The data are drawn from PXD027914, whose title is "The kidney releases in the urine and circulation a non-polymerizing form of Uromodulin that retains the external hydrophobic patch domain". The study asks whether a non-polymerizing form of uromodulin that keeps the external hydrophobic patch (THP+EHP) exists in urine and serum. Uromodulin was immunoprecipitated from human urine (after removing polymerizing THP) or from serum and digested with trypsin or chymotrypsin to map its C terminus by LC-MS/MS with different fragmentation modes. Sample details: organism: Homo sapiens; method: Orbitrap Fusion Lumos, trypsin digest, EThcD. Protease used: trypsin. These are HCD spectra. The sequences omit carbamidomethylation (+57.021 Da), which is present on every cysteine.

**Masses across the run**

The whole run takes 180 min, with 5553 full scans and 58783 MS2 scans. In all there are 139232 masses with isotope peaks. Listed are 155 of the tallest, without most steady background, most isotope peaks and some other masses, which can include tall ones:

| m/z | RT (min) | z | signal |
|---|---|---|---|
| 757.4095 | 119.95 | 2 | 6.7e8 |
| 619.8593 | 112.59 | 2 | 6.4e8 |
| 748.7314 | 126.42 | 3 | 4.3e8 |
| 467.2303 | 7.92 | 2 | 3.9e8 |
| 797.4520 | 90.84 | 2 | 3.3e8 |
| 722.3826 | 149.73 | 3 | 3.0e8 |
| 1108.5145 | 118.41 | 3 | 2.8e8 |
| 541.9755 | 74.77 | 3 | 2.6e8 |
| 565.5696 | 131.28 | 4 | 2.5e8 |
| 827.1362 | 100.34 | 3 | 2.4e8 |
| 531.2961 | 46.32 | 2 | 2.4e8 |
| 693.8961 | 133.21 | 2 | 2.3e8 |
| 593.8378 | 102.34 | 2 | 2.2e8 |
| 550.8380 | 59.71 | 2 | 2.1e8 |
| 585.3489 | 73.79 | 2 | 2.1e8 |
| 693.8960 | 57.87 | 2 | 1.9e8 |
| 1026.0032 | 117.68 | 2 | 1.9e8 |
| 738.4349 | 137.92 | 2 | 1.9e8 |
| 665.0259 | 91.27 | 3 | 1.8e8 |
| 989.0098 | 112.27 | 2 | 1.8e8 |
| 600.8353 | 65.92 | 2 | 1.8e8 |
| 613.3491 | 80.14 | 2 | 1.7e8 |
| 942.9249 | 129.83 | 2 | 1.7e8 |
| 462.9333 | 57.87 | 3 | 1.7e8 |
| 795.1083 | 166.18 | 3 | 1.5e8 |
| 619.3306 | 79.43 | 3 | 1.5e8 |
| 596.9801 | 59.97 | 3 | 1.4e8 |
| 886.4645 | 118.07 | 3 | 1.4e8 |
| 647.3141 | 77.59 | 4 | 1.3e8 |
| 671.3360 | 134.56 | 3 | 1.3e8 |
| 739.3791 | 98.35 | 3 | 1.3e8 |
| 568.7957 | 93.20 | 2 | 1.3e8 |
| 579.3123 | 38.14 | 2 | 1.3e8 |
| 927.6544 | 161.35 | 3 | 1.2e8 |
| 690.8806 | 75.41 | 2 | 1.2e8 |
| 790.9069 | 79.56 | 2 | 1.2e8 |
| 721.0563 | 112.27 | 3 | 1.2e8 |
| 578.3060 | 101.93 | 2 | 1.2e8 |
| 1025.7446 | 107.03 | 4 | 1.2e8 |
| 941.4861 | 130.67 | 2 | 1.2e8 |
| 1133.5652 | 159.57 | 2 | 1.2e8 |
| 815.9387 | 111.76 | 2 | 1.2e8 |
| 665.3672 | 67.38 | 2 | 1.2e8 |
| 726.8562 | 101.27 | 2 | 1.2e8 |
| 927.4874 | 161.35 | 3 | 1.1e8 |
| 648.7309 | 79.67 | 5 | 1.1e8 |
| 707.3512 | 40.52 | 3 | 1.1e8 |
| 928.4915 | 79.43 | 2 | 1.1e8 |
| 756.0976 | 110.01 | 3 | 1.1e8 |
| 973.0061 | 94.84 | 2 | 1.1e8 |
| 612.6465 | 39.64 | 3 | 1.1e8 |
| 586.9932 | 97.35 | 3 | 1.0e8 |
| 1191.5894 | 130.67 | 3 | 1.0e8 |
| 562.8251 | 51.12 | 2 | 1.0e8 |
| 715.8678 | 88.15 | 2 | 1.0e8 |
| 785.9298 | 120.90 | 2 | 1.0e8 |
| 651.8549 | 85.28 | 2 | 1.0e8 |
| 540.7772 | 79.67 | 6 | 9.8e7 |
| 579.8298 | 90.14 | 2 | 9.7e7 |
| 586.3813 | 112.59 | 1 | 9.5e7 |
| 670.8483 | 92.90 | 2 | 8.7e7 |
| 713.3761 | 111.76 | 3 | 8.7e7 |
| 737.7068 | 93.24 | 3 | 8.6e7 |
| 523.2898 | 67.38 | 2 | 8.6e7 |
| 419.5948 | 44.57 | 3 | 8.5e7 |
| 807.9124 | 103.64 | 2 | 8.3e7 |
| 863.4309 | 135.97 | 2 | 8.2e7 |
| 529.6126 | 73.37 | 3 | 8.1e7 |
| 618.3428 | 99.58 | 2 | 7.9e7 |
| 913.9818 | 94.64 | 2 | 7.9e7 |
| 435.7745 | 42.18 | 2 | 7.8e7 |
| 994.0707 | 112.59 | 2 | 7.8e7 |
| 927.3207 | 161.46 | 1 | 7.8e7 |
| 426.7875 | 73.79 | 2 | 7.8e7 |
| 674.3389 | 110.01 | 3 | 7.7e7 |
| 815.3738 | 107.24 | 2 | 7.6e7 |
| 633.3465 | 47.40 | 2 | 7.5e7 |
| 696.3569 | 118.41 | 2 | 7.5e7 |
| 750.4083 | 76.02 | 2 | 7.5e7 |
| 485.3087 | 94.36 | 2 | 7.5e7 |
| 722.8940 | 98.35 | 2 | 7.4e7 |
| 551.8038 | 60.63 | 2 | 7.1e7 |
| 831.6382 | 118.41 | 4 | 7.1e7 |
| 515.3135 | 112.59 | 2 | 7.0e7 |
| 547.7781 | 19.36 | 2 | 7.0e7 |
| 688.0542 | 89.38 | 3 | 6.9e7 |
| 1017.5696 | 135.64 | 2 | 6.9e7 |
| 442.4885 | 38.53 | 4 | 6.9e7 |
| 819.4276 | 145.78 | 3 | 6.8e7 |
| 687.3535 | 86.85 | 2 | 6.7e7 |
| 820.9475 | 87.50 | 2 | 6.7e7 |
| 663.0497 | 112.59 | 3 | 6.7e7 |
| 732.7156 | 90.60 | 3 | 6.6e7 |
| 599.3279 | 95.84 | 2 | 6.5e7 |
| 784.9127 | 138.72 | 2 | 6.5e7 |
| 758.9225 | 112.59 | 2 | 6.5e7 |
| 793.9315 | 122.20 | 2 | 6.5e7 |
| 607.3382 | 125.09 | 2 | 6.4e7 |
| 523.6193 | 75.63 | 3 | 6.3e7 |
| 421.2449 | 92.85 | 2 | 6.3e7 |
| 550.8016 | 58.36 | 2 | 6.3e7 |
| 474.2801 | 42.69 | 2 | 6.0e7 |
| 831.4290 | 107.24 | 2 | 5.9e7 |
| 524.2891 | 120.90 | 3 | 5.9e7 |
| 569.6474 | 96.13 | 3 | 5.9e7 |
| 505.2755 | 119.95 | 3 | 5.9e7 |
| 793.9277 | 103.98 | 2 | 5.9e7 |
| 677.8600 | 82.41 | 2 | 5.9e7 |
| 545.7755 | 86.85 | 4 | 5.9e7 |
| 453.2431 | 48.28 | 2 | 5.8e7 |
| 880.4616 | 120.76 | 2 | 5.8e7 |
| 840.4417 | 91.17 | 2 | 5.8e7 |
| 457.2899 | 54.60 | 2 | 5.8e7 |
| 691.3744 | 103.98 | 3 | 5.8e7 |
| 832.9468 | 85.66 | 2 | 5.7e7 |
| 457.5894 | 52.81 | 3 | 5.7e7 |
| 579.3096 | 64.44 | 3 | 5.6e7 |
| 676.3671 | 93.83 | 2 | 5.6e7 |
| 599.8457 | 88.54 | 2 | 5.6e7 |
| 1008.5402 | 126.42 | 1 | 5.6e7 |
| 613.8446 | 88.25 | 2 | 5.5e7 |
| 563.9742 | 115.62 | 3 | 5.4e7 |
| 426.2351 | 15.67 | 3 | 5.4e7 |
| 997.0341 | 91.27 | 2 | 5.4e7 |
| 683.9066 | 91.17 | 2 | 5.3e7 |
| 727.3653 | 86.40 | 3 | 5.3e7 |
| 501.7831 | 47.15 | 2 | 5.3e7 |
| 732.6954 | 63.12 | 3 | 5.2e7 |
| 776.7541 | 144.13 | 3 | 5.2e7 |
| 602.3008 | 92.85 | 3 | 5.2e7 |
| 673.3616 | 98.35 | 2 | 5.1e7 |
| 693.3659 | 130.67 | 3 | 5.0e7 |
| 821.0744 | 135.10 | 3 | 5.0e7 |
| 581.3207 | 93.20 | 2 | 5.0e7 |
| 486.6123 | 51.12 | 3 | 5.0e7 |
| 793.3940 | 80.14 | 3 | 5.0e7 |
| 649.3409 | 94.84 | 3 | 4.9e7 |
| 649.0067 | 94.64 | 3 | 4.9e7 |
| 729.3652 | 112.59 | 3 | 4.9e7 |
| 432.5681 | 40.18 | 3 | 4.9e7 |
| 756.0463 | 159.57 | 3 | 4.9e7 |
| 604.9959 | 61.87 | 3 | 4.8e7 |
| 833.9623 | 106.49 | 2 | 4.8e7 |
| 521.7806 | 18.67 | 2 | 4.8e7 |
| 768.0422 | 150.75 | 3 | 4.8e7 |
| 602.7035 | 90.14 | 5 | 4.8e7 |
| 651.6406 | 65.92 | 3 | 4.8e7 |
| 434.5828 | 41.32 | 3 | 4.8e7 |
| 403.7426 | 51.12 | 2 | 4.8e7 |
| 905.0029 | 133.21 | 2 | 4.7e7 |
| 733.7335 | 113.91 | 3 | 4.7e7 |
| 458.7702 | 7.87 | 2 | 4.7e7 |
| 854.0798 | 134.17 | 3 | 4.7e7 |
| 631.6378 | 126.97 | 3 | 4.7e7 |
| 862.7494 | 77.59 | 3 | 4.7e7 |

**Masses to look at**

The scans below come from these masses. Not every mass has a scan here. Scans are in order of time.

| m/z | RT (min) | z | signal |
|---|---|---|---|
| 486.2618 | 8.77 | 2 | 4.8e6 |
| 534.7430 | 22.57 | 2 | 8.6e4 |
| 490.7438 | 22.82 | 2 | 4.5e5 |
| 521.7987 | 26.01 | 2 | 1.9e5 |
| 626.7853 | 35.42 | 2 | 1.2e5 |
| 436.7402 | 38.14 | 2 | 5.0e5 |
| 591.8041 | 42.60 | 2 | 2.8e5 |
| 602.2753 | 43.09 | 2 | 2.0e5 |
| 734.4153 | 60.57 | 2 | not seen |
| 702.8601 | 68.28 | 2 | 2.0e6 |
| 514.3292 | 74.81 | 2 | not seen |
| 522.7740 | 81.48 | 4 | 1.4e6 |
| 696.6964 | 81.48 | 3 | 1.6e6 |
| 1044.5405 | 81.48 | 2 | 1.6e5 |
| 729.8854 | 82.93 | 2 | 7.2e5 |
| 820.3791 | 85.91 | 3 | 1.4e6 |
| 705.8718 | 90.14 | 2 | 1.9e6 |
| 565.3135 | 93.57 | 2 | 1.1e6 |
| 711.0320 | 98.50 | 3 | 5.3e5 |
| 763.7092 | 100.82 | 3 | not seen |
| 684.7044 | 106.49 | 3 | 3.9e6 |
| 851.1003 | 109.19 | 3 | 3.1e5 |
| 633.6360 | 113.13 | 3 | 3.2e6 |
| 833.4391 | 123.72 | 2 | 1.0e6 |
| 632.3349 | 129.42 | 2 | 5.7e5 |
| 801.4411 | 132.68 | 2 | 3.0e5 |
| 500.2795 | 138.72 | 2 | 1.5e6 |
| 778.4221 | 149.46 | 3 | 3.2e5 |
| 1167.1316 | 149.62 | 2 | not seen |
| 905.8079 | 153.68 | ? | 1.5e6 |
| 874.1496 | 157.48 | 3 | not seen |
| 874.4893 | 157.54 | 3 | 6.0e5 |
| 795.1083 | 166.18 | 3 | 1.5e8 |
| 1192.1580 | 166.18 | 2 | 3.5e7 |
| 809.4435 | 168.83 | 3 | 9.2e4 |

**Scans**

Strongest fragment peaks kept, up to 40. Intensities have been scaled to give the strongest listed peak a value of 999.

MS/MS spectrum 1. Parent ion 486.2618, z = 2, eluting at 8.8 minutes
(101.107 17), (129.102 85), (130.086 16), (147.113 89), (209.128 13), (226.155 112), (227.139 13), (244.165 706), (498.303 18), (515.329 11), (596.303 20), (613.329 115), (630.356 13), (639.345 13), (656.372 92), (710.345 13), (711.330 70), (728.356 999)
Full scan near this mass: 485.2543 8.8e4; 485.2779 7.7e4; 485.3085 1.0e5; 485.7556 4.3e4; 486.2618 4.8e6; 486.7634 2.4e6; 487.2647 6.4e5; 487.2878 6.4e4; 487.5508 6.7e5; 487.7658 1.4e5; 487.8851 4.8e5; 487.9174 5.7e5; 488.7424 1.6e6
Candidates:
* REVLDDPK | 99%
Identified fragments: 101.107 imm K, 129.102 y1-H2O, 130.086 y1-NH3, 147.113 y1, 226.155 y2-H2O, 227.139 y2-NH3, 244.165 y2, 498.303 b4, 596.303 b5-NH3, 613.329 b5, 710.345 b6-H2O, 711.330 b6-NH3, 728.356 b6

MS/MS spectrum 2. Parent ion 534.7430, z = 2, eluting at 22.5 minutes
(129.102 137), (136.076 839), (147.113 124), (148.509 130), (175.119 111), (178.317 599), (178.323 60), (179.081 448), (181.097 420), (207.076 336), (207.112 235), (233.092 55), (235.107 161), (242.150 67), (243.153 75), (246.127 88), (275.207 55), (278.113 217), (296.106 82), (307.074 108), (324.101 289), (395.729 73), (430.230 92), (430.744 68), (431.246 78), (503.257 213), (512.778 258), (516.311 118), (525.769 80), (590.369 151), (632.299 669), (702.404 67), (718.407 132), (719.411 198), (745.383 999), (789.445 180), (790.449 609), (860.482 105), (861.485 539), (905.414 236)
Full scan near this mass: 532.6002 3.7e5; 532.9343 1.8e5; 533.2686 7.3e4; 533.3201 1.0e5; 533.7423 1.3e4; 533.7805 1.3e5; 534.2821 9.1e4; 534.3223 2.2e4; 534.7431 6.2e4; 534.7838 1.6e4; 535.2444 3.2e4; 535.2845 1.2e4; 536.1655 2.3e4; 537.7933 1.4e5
Candidates:
* YCIEAQER | 99%
Identified fragments: 136.076 imm Y, 175.119 y1, 296.106 a2, 324.101 b2, 503.257 y4, 632.299 y5, 745.383 y6, 905.414 y7

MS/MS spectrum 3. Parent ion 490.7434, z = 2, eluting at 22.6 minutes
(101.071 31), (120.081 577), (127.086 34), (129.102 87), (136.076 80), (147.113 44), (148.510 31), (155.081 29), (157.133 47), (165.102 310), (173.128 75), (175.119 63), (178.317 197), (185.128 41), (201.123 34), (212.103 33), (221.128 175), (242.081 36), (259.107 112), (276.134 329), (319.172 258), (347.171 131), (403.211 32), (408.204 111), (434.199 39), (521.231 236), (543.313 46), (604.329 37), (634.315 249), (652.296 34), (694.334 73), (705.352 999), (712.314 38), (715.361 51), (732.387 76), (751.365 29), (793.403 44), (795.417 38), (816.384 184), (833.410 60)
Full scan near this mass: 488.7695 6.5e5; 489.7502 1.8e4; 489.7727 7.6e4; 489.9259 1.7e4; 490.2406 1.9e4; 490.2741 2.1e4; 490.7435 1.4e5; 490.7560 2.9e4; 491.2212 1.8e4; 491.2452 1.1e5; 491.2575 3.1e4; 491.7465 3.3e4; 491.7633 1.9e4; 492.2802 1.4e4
Candidates:
* FQALSDGSR | 99%
Identified fragments: 101.071 imm Q, 120.081 imm F, 157.133 int. AL-CO, 173.128 int. LS-CO, 175.119 y1, 185.128 int. AL, 201.123 int. LS, 259.107 b2-NH3, 276.134 b2, 319.172 y3, 347.171 b3, 408.204 y8-H2O²⁺, 434.199 y4, 521.231 y5, 634.315 y6, 705.352 y7, 816.384 y8-NH3, 833.410 y8

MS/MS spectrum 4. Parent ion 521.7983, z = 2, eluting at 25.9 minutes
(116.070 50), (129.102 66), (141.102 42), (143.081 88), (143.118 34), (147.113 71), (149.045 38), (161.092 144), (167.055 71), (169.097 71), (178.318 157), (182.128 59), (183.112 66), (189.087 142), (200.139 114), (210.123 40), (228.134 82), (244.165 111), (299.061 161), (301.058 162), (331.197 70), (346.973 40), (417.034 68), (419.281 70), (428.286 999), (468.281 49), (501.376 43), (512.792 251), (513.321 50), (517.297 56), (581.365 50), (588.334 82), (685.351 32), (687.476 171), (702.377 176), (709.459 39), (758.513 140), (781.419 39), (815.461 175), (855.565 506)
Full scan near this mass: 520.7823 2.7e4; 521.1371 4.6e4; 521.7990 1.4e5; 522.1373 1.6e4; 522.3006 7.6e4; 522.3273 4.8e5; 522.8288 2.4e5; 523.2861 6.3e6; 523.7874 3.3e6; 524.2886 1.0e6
Candidates:
* QVINASVSPK | 99%
Identified fragments: 129.102 y1-H2O, 147.113 y1, 200.139 a2, 210.123 b2-H2O, 228.134 b2, 244.165 y2, 331.197 y3, 512.792 precursor-H2O²⁺, 517.297 y5, 588.334 y6, 685.351 y7-NH3, 702.377 y7, 781.419 b8-H2O, 815.461 y8
Probably mixed in: STPASVLLKK [z=2] - 189.087 b2, 501.376 y4, 687.476 y6, 758.513 y7, 855.565 y8

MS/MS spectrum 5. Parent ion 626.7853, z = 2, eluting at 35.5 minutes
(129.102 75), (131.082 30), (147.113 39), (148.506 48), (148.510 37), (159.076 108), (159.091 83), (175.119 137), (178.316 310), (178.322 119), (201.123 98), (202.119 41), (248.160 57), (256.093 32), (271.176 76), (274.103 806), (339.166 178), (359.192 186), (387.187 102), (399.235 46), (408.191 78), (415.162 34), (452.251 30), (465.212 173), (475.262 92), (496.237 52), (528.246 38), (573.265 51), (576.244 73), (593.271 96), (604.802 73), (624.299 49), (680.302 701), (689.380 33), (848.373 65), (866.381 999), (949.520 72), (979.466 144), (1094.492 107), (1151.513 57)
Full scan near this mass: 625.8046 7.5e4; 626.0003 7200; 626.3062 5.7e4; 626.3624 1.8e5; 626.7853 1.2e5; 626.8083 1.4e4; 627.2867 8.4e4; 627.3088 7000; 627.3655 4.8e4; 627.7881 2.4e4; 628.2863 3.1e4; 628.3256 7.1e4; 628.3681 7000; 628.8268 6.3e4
Candidates:
* TGDIWSQGCTK | 99%
Identified fragments: 129.102 y1-H2O, 131.082 a2, 147.113 y1, 159.076 b2, 159.091 imm W, 248.160 y2, 256.093 b3-H2O, 274.103 b3, 359.192 a4, 387.187 b4, 408.191 y3, 465.212 y4, 573.265 b5, 576.244 y5-NH3, 593.271 y5, 680.302 y6, 848.373 y7-H2O, 866.381 y7, 979.466 y8, 1094.492 y9, 1151.513 y10

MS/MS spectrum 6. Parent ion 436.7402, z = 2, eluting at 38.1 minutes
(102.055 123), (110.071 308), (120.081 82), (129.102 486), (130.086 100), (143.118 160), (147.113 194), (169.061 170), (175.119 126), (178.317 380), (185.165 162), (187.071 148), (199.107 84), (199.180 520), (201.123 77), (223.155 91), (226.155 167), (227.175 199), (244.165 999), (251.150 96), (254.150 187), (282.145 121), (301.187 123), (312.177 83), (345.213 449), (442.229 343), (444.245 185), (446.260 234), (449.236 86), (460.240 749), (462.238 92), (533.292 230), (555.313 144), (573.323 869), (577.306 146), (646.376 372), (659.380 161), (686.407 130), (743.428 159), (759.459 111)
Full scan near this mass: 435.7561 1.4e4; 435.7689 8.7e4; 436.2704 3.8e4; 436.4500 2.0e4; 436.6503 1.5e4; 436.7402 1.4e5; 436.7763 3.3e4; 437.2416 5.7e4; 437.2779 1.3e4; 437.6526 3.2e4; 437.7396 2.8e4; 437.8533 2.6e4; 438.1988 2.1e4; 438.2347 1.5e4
Candidates:
* EGLLDTPK | 99%
Identified fragments: 102.055 a1, 129.102 y1-H2O, 130.086 y1-NH3, 147.113 y1, 169.061 b2-H2O, 187.071 b2, 199.107 int. TP, 199.180 int. LL-CO, 226.155 y2-H2O, 227.175 int. LL, 244.165 y2, 282.145 b3-H2O, 345.213 y3, 442.229 y4-H2O, 460.240 y4, 555.313 y5-H2O, 573.323 y5, 686.407 y6, 743.428 y7

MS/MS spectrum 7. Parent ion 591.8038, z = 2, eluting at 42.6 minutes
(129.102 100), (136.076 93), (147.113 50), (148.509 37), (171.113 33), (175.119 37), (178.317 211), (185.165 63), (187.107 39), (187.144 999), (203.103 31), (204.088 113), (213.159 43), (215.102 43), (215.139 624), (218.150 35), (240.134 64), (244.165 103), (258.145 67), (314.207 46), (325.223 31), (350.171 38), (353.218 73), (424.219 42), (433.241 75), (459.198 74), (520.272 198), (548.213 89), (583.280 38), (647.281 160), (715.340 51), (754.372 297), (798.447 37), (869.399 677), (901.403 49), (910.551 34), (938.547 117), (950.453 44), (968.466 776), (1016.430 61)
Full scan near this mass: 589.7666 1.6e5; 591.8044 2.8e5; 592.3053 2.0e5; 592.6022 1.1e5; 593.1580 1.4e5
Candidates:
* TLVDYASSQAK | 99%
Identified fragments: 129.102 y1-H2O, 136.076 imm Y, 147.113 y1, 185.165 int. LV-CO, 187.107 int. VD-CO, 187.144 a2, 213.159 int. LV, 215.102 int. VD, 215.139 b2, 218.150 y2, 314.207 b3, 433.241 y4, 520.272 y5, 754.372 y7, 869.399 y8, 950.453 y9-H2O, 968.466 y9

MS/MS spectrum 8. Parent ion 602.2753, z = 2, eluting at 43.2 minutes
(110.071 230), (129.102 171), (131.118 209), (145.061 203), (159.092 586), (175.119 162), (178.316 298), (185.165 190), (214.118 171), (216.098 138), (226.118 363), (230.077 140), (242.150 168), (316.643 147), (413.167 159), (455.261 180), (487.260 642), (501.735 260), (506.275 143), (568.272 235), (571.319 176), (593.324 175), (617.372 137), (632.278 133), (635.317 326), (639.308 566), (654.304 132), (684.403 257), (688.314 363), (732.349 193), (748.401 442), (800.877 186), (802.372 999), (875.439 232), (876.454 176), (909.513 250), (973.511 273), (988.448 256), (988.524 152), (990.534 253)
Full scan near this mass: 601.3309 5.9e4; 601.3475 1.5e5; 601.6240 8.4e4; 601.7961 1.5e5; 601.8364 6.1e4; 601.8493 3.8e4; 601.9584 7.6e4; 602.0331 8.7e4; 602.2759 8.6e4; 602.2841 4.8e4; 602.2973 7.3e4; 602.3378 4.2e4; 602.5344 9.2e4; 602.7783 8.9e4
Candidates:
* SGAWYAYNGSK | 99%
Identified fragments: 129.102 y1-H2O, 145.061 b2, 159.092 imm W, 216.098 b3, 568.272 y5, 639.308 y6, 802.372 y7, 988.448 y8
Probably mixed in: NDPQLELAM(+15.99)R [z=2] - 175.119 y1, 230.077 b2, 506.275 y4, 635.317 y5, 748.401 y6, 876.454 y7, 973.511 y8

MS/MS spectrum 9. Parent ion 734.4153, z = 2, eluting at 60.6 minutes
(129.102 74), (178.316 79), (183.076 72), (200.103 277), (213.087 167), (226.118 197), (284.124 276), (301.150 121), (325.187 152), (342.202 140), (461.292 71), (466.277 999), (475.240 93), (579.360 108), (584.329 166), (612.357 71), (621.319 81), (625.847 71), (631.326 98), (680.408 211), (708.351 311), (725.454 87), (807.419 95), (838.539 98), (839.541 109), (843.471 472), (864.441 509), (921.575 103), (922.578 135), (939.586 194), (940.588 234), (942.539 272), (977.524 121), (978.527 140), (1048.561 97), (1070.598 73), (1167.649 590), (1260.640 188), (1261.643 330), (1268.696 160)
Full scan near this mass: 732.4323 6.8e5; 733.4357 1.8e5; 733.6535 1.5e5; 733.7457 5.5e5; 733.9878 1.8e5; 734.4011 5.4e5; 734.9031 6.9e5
Candidates: unassigned
A peptide near this m/z would explain some peaks: AQTPQVYTIPPPR [z=2] - 200.103 b2, 301.150 b3, 466.277 y4, 579.360 y5, 680.408 y6, 843.471 y7, 942.539 y8, 1070.598 y9, 1167.649 y10, 1268.696 y11

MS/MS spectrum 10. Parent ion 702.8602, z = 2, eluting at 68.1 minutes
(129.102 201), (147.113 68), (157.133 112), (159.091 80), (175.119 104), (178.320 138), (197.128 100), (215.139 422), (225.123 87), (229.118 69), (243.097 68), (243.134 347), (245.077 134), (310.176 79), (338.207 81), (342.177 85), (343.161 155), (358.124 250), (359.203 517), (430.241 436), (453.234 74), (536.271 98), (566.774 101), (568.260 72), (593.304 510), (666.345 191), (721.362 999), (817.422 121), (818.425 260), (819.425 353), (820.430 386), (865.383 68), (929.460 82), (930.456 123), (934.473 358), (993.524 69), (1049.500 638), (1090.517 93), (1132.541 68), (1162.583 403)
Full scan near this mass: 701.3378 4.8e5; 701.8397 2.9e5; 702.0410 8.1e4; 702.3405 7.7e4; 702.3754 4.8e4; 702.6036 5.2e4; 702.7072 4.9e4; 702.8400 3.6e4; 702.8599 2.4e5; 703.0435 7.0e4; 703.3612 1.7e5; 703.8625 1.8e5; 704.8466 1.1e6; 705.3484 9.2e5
Candidates:
* ELLDNVQYAPSR | 99%
Identified fragments: 175.119 y1, 215.139 a2, 225.123 b2-H2O, 229.118 int. LD, 243.134 b2, 338.207 b3-H2O, 342.177 y3-NH3, 343.161 int. LDN, 359.203 y3, 430.241 y4, 453.234 b4-H2O, 568.260 b5-NH3, 593.304 y5, 666.345 b6-H2O, 721.362 y6, 820.430 y7, 934.473 y8, 1049.500 y9, 1162.583 y10

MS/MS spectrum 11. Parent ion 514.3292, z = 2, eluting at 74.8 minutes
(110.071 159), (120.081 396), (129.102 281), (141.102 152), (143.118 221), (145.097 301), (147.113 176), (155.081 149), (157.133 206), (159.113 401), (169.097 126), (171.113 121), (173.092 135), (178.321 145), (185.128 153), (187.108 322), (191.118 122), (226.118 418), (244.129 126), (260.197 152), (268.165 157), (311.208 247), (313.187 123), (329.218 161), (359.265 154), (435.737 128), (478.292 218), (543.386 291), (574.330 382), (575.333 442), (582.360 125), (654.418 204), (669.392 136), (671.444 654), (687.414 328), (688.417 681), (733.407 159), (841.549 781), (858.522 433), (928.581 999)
Candidates:
* VSGIQALVLK | 99%
Identified fragments: 129.102 y1-H2O, 143.118 int. GI-CO, 147.113 y1, 157.133 int. AL-CO, 159.113 a2, 169.097 b2-H2O, 171.113 int. GI, 185.128 int. AL, 187.108 b2, 226.118 b3-H2O, 244.129 b3, 260.197 y2, 313.187 int. IQA, 359.265 y3, 543.386 y5, 654.418 y6-NH3, 669.392 b7, 671.444 y6, 841.549 y8, 928.581 y9

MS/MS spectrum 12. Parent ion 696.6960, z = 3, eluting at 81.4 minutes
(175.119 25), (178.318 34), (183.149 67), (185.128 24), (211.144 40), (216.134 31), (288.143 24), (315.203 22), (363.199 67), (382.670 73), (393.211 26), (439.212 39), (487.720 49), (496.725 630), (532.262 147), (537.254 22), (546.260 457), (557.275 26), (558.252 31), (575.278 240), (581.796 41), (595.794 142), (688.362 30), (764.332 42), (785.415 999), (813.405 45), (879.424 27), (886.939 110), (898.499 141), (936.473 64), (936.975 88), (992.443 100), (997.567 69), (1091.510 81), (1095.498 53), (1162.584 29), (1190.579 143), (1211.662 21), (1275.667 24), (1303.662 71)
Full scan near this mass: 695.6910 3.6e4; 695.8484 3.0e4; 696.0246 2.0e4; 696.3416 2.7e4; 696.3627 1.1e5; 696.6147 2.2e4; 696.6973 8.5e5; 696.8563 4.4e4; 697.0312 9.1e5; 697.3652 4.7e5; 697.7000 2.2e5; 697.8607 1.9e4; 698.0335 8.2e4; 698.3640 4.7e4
Candidates:
* ERPEHDIDVVIPIPDTSR | 99%
Identified fragments: 175.119 y1, 183.149 int. IP-CO, 211.144 int. IP, 288.143 y5²⁺, 363.199 y3, 382.670 b6²⁺, 393.211 y7²⁺, 439.212 b7²⁺, 487.720 b8-H2O²⁺, 496.725 b8²⁺, 537.254 b9-H2O²⁺, 546.260 b9²⁺, 558.252 y5-NH3, 575.278 y5, 595.794 b10²⁺, 688.362 y6, 764.332 b6, 785.415 y7, 898.499 y8, 992.443 b8, 997.567 y9, 1091.510 b9, 1162.584 a10, 1190.579 b10, 1211.662 y11, 1275.667 a11, 1303.662 b11

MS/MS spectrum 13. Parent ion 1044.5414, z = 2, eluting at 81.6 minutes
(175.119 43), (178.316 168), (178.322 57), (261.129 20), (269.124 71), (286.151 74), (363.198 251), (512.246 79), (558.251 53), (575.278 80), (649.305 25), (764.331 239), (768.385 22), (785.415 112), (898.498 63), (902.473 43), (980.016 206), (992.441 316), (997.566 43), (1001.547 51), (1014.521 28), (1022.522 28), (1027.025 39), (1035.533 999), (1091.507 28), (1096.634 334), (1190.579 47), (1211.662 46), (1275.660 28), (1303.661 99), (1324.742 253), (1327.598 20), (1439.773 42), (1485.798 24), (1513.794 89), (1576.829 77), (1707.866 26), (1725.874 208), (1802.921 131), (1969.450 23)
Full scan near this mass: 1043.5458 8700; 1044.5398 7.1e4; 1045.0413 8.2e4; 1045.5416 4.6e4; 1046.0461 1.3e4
Same neutral mass as scan 12, in a different charge state and at about the same time. Shared peaks include scan 12's b11, y1, y3, y5, y7, y8, y9 and y11.
Candidates:
* ERPEHDIDVVIPIPDTSR | 99%
Identified fragments: 175.119 y1, 269.124 b2-NH3, 286.151 b2, 363.198 y3, 512.246 b4, 558.251 y5-NH3, 575.278 y5, 649.305 b5, 764.331 b6, 768.385 y7-NH3, 785.415 y7, 898.498 y8, 980.016 y17²⁺, 992.441 b8, 997.566 y9, 1035.533 precursor-H2O²⁺, 1091.507 b9, 1096.634 y10, 1190.579 b10, 1211.662 y11, 1275.660 a11, 1303.661 b11, 1324.742 y12, 1439.773 y13, 1485.798 a13, 1513.794 b13, 1576.829 y14, 1707.866 b15-H2O, 1725.874 b15, 1802.921 y16

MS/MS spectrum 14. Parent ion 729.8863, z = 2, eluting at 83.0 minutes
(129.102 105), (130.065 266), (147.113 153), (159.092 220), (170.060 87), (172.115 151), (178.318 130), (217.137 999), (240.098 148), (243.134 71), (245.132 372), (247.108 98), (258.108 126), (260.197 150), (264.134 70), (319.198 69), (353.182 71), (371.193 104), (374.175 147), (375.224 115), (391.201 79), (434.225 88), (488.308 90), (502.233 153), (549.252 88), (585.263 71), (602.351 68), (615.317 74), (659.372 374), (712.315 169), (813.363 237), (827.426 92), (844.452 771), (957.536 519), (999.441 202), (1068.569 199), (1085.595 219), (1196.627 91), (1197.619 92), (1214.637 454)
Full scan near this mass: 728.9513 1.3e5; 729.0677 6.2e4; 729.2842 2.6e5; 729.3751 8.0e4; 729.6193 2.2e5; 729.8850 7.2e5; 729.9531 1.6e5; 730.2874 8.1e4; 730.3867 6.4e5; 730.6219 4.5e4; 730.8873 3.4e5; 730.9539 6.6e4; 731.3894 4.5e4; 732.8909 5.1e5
Candidates:
* MIEQLNAGNLDLK | 99%
Identified fragments: 129.102 y1-H2O, 147.113 y1, 217.137 a2, 240.098 int. EQ-H2O, 243.134 int. IE, 245.132 b2, 258.108 int. EQ, 260.197 y2, 353.182 int. IEQ-H2O, 371.193 int. IEQ, 374.175 b3, 375.224 y3, 488.308 y4, 502.233 b4, 602.351 y5, 615.317 b5, 659.372 y6, 827.426 y8-NH3, 844.452 y8, 957.536 y9, 1068.569 y10-NH3, 1085.595 y10, 1196.627 y11-H2O, 1197.619 y11-NH3, 1214.637 y11

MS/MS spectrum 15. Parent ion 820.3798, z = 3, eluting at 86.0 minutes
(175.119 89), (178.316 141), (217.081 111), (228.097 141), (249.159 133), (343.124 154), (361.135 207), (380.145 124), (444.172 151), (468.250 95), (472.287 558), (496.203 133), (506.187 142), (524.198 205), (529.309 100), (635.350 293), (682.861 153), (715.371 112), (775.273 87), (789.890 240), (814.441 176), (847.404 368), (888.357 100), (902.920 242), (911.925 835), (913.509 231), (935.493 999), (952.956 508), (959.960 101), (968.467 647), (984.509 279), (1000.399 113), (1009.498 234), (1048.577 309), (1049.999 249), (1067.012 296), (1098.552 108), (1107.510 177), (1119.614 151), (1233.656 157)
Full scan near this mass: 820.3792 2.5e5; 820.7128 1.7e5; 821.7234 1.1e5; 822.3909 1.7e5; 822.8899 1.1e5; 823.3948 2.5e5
Candidates: no peptide assigned

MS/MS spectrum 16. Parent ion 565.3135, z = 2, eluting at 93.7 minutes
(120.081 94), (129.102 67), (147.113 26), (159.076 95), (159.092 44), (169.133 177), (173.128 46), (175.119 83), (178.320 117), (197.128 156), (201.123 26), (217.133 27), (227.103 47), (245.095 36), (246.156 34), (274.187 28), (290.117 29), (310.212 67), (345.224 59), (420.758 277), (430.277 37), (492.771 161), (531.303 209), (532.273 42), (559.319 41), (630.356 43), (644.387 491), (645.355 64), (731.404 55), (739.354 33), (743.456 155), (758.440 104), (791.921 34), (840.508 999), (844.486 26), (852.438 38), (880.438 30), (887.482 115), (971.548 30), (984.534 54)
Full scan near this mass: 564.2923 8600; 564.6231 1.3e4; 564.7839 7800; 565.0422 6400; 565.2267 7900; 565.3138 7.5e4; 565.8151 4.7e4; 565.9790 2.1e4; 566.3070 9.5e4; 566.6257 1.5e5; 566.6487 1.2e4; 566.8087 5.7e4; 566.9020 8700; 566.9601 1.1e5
Candidates:
* TGMPVLWVAR | 99%
Identified fragments: 159.076 b2, 159.092 imm W, 169.133 int. PV-CO, 175.119 y1, 197.128 int. PV, 246.156 y2, 290.117 b3, 310.212 int. PVL, 345.224 y3, 420.758 y7²⁺, 531.303 y4, 644.387 y5, 743.456 y6, 840.508 y7, 971.548 y8
Probably mixed in: FPELLEEVR [z=2] - 274.187 y2, 532.273 y4, 645.355 y5, 758.440 y6, 887.482 y7, 984.534 y8

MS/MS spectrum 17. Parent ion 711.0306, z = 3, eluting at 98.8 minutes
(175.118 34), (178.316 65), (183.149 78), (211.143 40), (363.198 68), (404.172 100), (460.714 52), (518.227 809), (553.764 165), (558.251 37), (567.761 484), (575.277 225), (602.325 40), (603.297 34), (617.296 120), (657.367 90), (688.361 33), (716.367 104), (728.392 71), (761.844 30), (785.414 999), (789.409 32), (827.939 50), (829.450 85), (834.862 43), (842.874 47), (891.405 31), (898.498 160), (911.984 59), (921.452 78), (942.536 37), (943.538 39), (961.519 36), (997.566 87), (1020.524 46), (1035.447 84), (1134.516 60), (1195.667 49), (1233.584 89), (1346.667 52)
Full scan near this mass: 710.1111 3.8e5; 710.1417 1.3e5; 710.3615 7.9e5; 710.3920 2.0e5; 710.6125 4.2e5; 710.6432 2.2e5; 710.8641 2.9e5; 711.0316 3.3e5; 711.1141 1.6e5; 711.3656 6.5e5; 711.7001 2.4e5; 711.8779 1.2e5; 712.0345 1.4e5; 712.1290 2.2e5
Candidates:
* (+43.01)-ERPEHDIDVVIPIPDTSR | 45%
Identified fragments: 175.118 y1, 183.149 int. IP-CO, 211.143 int. IP, 363.198 y3, 404.172 b6²⁺, 460.714 b7²⁺, 518.227 b8²⁺, 558.251 y5-NH3, 567.761 b9²⁺, 575.277 y5, 617.296 b10²⁺, 688.361 y6, 785.414 y7, 898.498 y8, 997.566 y9, 1035.447 b8, 1134.516 b9, 1233.584 b10, 1346.667 b11

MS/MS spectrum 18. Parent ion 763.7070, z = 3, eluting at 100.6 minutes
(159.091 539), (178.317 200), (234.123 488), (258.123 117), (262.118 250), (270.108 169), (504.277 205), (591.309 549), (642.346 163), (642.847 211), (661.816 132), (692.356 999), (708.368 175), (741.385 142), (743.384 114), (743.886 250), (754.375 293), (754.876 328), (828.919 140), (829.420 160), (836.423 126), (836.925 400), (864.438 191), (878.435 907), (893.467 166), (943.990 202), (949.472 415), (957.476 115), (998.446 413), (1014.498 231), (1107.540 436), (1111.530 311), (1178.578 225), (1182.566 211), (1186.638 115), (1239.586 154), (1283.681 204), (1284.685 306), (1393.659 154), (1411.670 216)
Candidates:
* NFNWAHLDIAGTAWTSGGKDK | 99%
Identified fragments: 159.091 imm W, 234.123 a2, 258.123 int. WA, 262.118 b2, 504.277 y5, 591.309 y6, 661.816 b12-H2O²⁺, 692.356 y7, 828.919 y16²⁺, 829.420 y16²⁺ isotope, 864.438 y17²⁺, 878.435 y8, 949.472 y9, 957.476 y18²⁺, 998.446 b8, 1107.540 y11, 1111.530 b9, 1178.578 y12, 1182.566 b10, 1239.586 b11, 1393.659 b13-H2O, 1411.670 b13

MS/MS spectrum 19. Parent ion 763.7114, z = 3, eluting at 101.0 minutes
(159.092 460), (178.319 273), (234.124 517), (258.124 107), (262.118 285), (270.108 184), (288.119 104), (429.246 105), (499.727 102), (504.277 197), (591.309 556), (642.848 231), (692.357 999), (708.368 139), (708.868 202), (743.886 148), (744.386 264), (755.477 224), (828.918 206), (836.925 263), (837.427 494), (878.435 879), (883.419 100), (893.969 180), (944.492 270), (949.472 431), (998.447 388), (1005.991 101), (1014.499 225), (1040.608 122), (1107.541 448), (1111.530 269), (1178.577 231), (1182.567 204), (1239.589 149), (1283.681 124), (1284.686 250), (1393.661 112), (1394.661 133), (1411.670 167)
Same precursor as scan 18 and at about the same time. Shared peaks include that scan's y5, y6, y7, y8, y9, y11, y12 and y16²⁺.
Candidates:
* NFNWAHLDIAGTAWTSGGKDK | 90%
Identified fragments: 159.092 imm W, 234.124 a2, 258.124 int. WA, 262.118 b2, 429.246 y4-H2O, 499.727 b8²⁺, 504.277 y5, 591.309 y6, 692.357 y7, 828.918 y16²⁺, 878.435 y8, 883.419 b7, 949.472 y9, 998.447 b8, 1107.541 y11, 1111.530 b9, 1178.577 y12, 1182.567 b10, 1239.589 b11, 1393.661 b13-H2O, 1394.661 b13-H2O isotope, 1411.670 b13

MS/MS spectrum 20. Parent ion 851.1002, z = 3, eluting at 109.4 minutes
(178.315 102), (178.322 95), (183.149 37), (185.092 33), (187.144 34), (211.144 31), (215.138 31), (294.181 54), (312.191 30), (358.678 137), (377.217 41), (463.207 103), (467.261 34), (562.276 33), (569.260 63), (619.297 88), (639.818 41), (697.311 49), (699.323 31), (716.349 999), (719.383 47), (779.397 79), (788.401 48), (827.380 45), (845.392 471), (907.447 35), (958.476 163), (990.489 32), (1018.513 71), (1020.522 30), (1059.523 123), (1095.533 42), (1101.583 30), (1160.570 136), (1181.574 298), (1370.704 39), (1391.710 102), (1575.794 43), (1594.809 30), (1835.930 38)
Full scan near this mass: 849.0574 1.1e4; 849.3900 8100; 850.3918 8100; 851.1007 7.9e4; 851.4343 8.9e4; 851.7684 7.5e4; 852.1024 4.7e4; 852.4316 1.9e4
Candidates:
* GAGSVLPHPMAYPLTTIEPGVACGR | 99%
Identified fragments: 183.149 int. LP-CO, 187.144 int. LT-CO, 211.144 int. LP, 215.138 int. LT, 294.181 int. PLT-H2O, 312.191 int. PLT, 358.678 y7²⁺, 463.207 y4, 467.261 b6-H2O, 562.276 y5, 619.297 y6, 639.818 b13²⁺, 697.311 int. PHPMAY, 699.323 y7-NH3, 716.349 y7, 719.383 b8, 788.401 b16-H2O²⁺, 827.380 y8-H2O, 845.392 y8, 958.476 y9, 1018.513 b11, 1059.523 y10, 1160.570 y11, 1181.574 b12, 1370.704 y13, 1391.710 b14, 1575.794 b16-H2O, 1835.930 b18

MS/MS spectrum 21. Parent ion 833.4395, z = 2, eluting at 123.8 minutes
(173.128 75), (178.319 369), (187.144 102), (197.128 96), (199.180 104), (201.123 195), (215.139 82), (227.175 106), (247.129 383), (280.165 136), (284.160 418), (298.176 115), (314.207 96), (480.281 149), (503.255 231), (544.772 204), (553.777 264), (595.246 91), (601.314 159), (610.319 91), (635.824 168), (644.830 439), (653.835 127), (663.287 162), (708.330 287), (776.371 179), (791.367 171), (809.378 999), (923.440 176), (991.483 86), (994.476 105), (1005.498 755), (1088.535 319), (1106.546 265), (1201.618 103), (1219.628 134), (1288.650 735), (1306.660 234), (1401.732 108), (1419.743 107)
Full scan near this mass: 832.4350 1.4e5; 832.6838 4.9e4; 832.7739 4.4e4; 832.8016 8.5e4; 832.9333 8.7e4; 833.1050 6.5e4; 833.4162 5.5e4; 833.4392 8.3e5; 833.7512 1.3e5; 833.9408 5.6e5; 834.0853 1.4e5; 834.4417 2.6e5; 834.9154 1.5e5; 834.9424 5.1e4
Candidates:
* VEDNHLTPVTLSLLD | 99%
Identified fragments: 187.144 int. LT-CO, 197.128 int. PV, 199.180 int. LL-CO, 201.123 a2, 215.139 int. LT, 227.175 int. LL, 247.129 y2, 280.165 int. TPV-H2O, 298.176 int. TPV, 314.207 int. VTL, 503.255 b9²⁺, 544.772 b10-H2O²⁺, 553.777 b10²⁺, 595.246 b5, 601.314 b11-H2O²⁺, 610.319 b11²⁺, 644.830 b12-H2O²⁺, 653.835 b12²⁺, 708.330 b6, 791.367 b7-H2O, 809.378 b7, 1005.498 b9, 1088.535 b10-H2O, 1106.546 b10, 1201.618 b11-H2O, 1219.628 b11, 1288.650 b12-H2O, 1306.660 b12, 1401.732 b13-H2O, 1419.743 b13

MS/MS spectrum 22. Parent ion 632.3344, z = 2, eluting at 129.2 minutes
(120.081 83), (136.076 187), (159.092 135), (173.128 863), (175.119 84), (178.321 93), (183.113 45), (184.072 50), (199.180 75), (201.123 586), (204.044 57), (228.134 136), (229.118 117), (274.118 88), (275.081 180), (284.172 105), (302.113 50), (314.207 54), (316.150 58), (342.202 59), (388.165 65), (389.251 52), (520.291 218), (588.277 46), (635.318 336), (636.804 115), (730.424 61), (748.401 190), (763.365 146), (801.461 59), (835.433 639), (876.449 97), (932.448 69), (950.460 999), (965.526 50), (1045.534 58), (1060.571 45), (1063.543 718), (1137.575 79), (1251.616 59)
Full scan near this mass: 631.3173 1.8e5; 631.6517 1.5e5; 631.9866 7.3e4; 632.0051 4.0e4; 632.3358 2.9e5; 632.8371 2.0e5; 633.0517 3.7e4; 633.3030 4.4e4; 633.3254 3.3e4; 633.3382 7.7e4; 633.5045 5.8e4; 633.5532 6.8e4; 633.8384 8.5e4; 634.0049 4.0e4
Candidates:
* SLLDSLDMTLR | 99%
Identified fragments: 173.128 a2, 175.119 y1, 183.113 b2-H2O, 201.123 b2, 229.118 int. LD, 314.207 b3, 316.150 int. LDS, 342.202 int. LLD, 389.251 y3, 520.291 y4, 635.318 y5, 748.401 y6, 835.433 y7, 932.448 y8-H2O, 950.460 y8, 1045.534 y9-H2O, 1063.543 y9

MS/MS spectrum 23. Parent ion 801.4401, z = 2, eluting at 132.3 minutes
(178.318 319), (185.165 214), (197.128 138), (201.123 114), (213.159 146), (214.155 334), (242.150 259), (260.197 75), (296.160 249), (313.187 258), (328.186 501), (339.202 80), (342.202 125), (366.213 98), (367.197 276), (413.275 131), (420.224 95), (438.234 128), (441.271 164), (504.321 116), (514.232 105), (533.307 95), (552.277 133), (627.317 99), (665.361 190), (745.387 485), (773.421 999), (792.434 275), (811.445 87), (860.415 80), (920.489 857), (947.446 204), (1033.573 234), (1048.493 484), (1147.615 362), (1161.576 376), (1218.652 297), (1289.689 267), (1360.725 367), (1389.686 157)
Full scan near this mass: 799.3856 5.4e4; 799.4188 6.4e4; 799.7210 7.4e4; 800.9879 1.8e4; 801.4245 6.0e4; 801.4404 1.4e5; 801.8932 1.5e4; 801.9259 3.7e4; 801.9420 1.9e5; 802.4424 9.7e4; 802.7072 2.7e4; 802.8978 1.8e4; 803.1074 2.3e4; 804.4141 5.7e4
Candidates:
* QLAAANIFPGDMLLK | 99%
Identified fragments: 214.155 a2, 242.150 b2, 260.197 y2, 296.160 b3-NH3, 313.187 b3, 366.213 b4-H2O, 367.197 b4-NH3, 438.234 b5-NH3, 504.321 y4, 514.232 int. PGDML, 552.277 b6-NH3, 627.317 int. PGDMLL, 665.361 b7-NH3, 773.421 y7, 792.434 precursor-H2O²⁺, 811.445 b8-H2O, 920.489 y8, 1033.573 y9, 1147.615 y10, 1218.652 y11, 1289.689 y12, 1360.725 y13

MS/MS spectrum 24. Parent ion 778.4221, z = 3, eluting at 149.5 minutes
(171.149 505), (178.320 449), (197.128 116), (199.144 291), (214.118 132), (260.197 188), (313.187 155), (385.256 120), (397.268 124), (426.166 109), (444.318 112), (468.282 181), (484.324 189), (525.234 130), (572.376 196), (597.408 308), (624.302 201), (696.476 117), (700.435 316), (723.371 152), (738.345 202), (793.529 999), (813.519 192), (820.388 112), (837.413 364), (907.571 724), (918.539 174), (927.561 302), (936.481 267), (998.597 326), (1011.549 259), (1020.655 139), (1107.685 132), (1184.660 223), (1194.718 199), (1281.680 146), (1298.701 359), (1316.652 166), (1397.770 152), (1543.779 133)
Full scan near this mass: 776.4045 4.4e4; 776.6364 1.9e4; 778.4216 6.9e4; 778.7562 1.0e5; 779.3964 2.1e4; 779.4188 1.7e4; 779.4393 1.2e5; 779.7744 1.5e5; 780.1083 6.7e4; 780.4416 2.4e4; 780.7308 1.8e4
Candidates:
* VVYDFVNVVNGEANLQQALIK | 99%
Identified fragments: 171.149 a2, 199.144 b2, 214.118 int. VN, 260.197 y2, 313.187 int. VNV, 426.166 int. YDF, 444.318 y4, 525.234 int. VYDF, 572.376 y5, 624.302 b5, 700.435 y6, 723.371 b6, 813.519 y7, 820.388 b7-NH3, 837.413 b7, 927.561 y8, 936.481 b8, 998.597 y9, 1184.660 y11, 1281.680 y12-NH3, 1298.701 y12, 1397.770 y13

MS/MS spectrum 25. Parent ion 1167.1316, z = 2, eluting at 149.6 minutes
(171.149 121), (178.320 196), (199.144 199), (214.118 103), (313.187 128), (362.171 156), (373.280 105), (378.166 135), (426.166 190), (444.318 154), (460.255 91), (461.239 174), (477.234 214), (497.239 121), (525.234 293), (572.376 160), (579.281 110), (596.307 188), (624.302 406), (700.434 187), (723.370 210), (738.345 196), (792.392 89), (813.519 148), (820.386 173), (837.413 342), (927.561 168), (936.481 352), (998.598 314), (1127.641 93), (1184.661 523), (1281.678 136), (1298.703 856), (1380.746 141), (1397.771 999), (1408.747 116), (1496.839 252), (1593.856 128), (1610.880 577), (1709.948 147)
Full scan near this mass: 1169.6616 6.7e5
The same neutral mass as scan 24, at another charge and at about the same time. Recurring here: scan 24's y5, y6, y7, y8, y9, y11, y12 and y13.
Candidates:
* VVYDFVNVVNGEANLQQALIK | 99%
Identified fragments: 171.149 a2, 199.144 b2, 214.118 int. VN, 313.187 int. VNV, 362.171 int. DFV, 373.280 y3, 378.166 int. VYD, 426.166 int. YDF, 444.318 y4, 460.255 int. FVNV, 477.234 b4, 525.234 int. VYDF, 572.376 y5, 596.307 a5, 624.302 b5, 700.434 y6, 723.370 b6, 813.519 y7, 820.386 b7-NH3, 837.413 b7, 927.561 y8, 936.481 b8, 998.598 y9, 1127.641 y10, 1184.661 y11, 1281.678 y12-NH3, 1298.703 y12, 1380.746 y13-NH3, 1397.771 y13, 1496.839 y14, 1593.856 y15-NH3, 1610.880 y15, 1709.948 y16

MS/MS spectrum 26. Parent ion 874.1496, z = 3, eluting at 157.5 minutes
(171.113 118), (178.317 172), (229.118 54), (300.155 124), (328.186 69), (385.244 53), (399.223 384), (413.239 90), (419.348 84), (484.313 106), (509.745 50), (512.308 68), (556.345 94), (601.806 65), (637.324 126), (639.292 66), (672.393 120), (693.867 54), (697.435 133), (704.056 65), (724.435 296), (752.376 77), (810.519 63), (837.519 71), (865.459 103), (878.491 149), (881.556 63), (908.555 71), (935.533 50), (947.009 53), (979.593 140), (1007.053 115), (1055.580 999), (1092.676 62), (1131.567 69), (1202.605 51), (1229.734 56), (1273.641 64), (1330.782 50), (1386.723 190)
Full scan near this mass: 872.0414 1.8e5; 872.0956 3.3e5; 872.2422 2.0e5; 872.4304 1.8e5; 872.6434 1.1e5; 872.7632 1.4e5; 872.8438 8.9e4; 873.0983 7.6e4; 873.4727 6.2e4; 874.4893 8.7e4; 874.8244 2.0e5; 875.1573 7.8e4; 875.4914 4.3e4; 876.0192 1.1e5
Candidates:
* HCDLLLLPLSDPLDHALPAAGLLR | 45%
* HCDLLLLPISDPLDHALPAAGLLR | 45%
These differ only by I and L, which have the same mass.
Identified fragments for the first candidate: 639.292 b5, 672.393 y13²⁺, 697.435 y7, 752.376 b6, 810.519 y8, 865.459 b7, 878.491 y17²⁺, 881.556 y9

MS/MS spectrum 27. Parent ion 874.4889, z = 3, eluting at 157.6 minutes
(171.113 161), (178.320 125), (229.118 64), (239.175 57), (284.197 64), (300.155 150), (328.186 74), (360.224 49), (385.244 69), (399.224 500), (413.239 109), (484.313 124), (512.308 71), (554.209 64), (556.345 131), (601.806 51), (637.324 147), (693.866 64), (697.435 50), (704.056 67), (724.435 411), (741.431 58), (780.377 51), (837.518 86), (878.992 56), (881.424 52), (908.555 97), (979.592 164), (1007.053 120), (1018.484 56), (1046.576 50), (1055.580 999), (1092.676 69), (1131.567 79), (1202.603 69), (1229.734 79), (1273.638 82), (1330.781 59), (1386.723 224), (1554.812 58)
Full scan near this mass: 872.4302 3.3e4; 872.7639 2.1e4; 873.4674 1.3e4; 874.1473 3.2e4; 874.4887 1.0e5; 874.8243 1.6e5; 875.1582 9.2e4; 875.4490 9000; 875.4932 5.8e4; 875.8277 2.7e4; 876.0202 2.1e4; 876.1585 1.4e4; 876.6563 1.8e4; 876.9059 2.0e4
Candidates:
* HCDLLLLPLSDPLDHALPAAGLLR picked at isotope +1 | 25%
* HCDLLLLPISDPLDHALPAAGLLR picked at isotope +1 | 25%
* IEALETELQIIAREQAIGIAIGNR | 5%
Identified fragments for the first candidate: 697.435 y7

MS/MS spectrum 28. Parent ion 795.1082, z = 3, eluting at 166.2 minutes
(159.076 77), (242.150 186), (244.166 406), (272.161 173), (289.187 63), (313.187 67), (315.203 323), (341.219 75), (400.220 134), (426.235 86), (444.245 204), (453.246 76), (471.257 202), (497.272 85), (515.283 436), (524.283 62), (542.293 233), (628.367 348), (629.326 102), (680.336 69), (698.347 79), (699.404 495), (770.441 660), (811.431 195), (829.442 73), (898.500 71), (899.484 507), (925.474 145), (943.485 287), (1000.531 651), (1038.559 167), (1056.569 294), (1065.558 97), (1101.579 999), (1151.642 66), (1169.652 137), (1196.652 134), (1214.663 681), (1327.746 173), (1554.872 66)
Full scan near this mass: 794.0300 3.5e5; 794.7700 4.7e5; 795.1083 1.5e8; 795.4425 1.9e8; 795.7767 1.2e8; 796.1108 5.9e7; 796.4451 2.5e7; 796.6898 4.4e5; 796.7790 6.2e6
Candidates:
* SALQAASSIGGLILTTEAAIAEAPK | 99%
Identified fragments: 159.076 b2, 242.150 int. LQ, 244.166 y2, 272.161 b3, 313.187 int. ALQ, 315.203 y3, 341.219 int. IGGL, 400.220 b4, 426.235 y4-H2O, 444.245 y4, 453.246 b5-H2O, 471.257 b5, 497.272 y5-H2O, 515.283 y5, 524.283 b6-H2O, 542.293 b6, 628.367 y6, 629.326 b7, 698.347 b8-H2O, 699.404 y7, 770.441 y8, 811.431 b9-H2O, 829.442 b9, 899.484 y9, 925.474 b11-H2O, 943.485 b11, 1000.531 y10, 1038.559 b12-H2O, 1056.569 b12, 1101.579 y11, 1151.642 b13-H2O, 1169.652 b13, 1196.652 y12-H2O, 1214.663 y12, 1327.746 y13, 1554.872 y16

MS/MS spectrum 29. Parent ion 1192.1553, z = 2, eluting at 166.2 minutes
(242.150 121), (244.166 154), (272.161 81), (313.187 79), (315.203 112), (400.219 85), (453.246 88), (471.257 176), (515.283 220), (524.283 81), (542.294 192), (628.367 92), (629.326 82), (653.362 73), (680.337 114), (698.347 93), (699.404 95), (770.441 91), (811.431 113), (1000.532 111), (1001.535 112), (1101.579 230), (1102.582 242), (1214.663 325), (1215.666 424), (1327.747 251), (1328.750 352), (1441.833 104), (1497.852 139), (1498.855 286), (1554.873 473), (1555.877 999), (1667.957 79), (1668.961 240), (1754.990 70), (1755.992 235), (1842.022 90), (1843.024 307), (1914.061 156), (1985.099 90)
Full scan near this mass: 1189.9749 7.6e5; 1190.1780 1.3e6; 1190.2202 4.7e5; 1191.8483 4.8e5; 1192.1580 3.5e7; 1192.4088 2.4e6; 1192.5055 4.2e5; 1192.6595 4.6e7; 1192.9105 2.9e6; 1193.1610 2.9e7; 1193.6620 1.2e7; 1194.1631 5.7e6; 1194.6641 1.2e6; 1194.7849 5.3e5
The same neutral mass as scan 28, in a different charge state and at about the same time. The peaks in common include that scan's y6, y7, y8, y10, y11, y12, y13 and y16.
Candidates:
* SALQAASSIGGLILTTEAAIAEAPK | 99%
Identified fragments: 242.150 int. LQ, 244.166 y2, 272.161 b3, 313.187 int. ALQ, 315.203 y3, 400.219 b4, 453.246 b5-H2O, 471.257 b5, 515.283 y5, 524.283 b6-H2O, 542.294 b6, 628.367 y6, 629.326 b7, 698.347 b8-H2O, 699.404 y7, 770.441 y8, 811.431 b9-H2O, 1000.532 y10, 1001.535 y10 isotope, 1101.579 y11, 1102.582 y11 isotope, 1214.663 y12, 1215.666 y12 isotope, 1327.747 y13, 1328.750 y13 isotope, 1497.852 y15, 1554.873 y16, 1667.957 y17, 1754.990 y18, 1842.022 y19

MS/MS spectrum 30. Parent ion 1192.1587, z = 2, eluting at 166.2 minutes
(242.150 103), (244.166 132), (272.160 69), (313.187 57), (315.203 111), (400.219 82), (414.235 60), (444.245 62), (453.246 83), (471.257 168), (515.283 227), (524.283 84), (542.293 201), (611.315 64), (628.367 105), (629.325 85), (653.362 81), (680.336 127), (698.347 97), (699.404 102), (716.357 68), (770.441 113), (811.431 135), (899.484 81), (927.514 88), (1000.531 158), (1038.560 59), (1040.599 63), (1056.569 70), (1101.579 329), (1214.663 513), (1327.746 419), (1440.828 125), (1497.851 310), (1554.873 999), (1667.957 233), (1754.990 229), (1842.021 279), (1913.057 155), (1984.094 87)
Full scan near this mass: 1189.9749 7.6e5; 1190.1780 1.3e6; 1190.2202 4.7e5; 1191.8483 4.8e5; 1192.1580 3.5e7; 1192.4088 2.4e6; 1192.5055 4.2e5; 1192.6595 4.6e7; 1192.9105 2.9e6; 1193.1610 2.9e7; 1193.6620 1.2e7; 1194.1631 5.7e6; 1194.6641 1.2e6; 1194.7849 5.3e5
Same neutral mass as scan 28, in a different charge state and at about the same time. Shared peaks include that scan's y7, y8, y9, y10, y11, y12, y13 and y16.
Candidates:
* SALQAASSIGGLILTTEAAIAEAPK | 99%
Identified fragments: 242.150 int. LQ, 244.166 y2, 272.160 b3, 313.187 int. ALQ, 315.203 y3, 400.219 b4, 444.245 y4, 453.246 b5-H2O, 471.257 b5, 515.283 y5, 524.283 b6-H2O, 542.293 b6, 611.315 b7-H2O, 628.367 y6, 629.325 b7, 698.347 b8-H2O, 699.404 y7, 716.357 b8, 770.441 y8, 811.431 b9-H2O, 899.484 y9, 1000.531 y10, 1038.560 b12-H2O, 1056.569 b12, 1101.579 y11, 1214.663 y12, 1327.746 y13, 1440.828 y14, 1497.851 y15, 1554.873 y16, 1667.957 y17, 1754.990 y18, 1842.021 y19, 1913.057 y20, 1984.094 y21

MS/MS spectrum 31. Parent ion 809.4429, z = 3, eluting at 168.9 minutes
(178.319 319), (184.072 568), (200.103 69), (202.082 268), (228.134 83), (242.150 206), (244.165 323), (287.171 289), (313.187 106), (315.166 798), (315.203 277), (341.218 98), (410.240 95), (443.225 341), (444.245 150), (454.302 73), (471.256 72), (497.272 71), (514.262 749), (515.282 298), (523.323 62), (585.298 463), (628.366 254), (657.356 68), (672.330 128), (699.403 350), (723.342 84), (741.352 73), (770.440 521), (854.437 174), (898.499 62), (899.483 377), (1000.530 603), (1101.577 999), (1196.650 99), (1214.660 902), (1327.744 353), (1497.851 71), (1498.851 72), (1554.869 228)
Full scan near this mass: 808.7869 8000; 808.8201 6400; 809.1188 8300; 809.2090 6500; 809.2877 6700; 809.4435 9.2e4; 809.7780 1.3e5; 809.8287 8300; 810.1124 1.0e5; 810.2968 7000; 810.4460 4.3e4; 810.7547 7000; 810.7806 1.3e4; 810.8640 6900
Compared with scan 30, the neutral mass is about 43.00 Da heavier. The peaks in common include that scan's y8, y9, y10, y11, y12, y13, y15 and y16. Shifted by that mass: scan 30's b3 to 315.166, b4 to 443.225, b5 to 514.262, b6 to 585.298, b7 to 672.330.
Candidates:
* (+43.01)-SALQAASSIGGLILTTEAAIAEAPK | 90%
Identified fragments: 184.072 b2-H2O, 200.103 int. QA, 202.082 b2, 228.134 int. IGG, 242.150 int. LQ, 244.165 y2, 287.171 a3, 313.187 int. ALQ, 315.166 b3, 315.203 y3, 341.218 int. IGGL, 443.225 b4, 444.245 y4, 497.272 y5-H2O, 514.262 b5, 515.282 y5, 585.298 b6, 628.366 y6, 672.330 b7, 699.403 y7, 741.352 b8-H2O, 770.440 y8, 854.437 b9-H2O, 899.483 y9, 1000.530 y10, 1101.577 y11, 1196.650 y12-H2O, 1214.660 y12, 1327.744 y13, 1497.851 y15, 1498.851 y15 isotope, 1554.869 y16

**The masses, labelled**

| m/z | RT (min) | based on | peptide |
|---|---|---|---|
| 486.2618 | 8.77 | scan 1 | REVLDDPK |
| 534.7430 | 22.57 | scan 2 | YCIEAQER |
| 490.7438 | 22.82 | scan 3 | FQALSDGSR |
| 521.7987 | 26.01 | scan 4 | QVINASVSPK |
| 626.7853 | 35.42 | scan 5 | TGDIWSQGCTK |
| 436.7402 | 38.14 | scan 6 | EGLLDTPK |
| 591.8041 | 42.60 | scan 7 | TLVDYASSQAK |
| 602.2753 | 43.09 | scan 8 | SGAWYAYNGSK |
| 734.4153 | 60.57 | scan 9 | not assigned |
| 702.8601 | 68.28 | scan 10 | ELLDNVQYAPSR |
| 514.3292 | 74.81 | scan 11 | VSGIQALVLK |
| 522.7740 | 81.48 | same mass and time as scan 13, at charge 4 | ERPEHDIDVVIPIPDTSR |
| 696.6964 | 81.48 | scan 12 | ERPEHDIDVVIPIPDTSR |
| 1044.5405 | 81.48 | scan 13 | ERPEHDIDVVIPIPDTSR |
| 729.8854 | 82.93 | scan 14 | MIEQLNAGNLDLK |
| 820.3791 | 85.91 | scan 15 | not assigned |
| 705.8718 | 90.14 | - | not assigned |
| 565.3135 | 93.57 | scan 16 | TGMPVLWVAR |
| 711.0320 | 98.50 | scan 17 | (+43.01)-ERPEHDIDVVIPIPDTSR (only a guess) |
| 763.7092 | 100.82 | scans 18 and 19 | NFNWAHLDIAGTAWTSGGKDK |
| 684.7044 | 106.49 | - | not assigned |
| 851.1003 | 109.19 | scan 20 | GAGSVLPHPMAYPLTTIEPGVACGR |
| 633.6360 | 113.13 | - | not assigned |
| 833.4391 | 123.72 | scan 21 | VEDNHLTPVTLSLLD |
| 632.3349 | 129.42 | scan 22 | SLLDSLDMTLR |
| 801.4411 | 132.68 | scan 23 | QLAAANIFPGDMLLK |
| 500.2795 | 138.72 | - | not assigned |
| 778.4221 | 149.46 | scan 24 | VVYDFVNVVNGEANLQQALIK |
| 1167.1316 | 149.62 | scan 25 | VVYDFVNVVNGEANLQQALIK |
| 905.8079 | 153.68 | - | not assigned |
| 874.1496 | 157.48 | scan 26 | HCDLLLLPLSDPLDHALPAAGLLR (I or L uncertain) |
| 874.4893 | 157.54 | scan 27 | HCDLLLLPLSDPLDHALPAAGLLR picked at isotope +1 (only a guess) |
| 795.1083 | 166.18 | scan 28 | SALQAASSIGGLILTTEAAIAEAPK |
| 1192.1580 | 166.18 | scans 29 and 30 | SALQAASSIGGLILTTEAAIAEAPK |
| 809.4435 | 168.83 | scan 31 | (+43.01)-SALQAASSIGGLILTTEAAIAEAPK |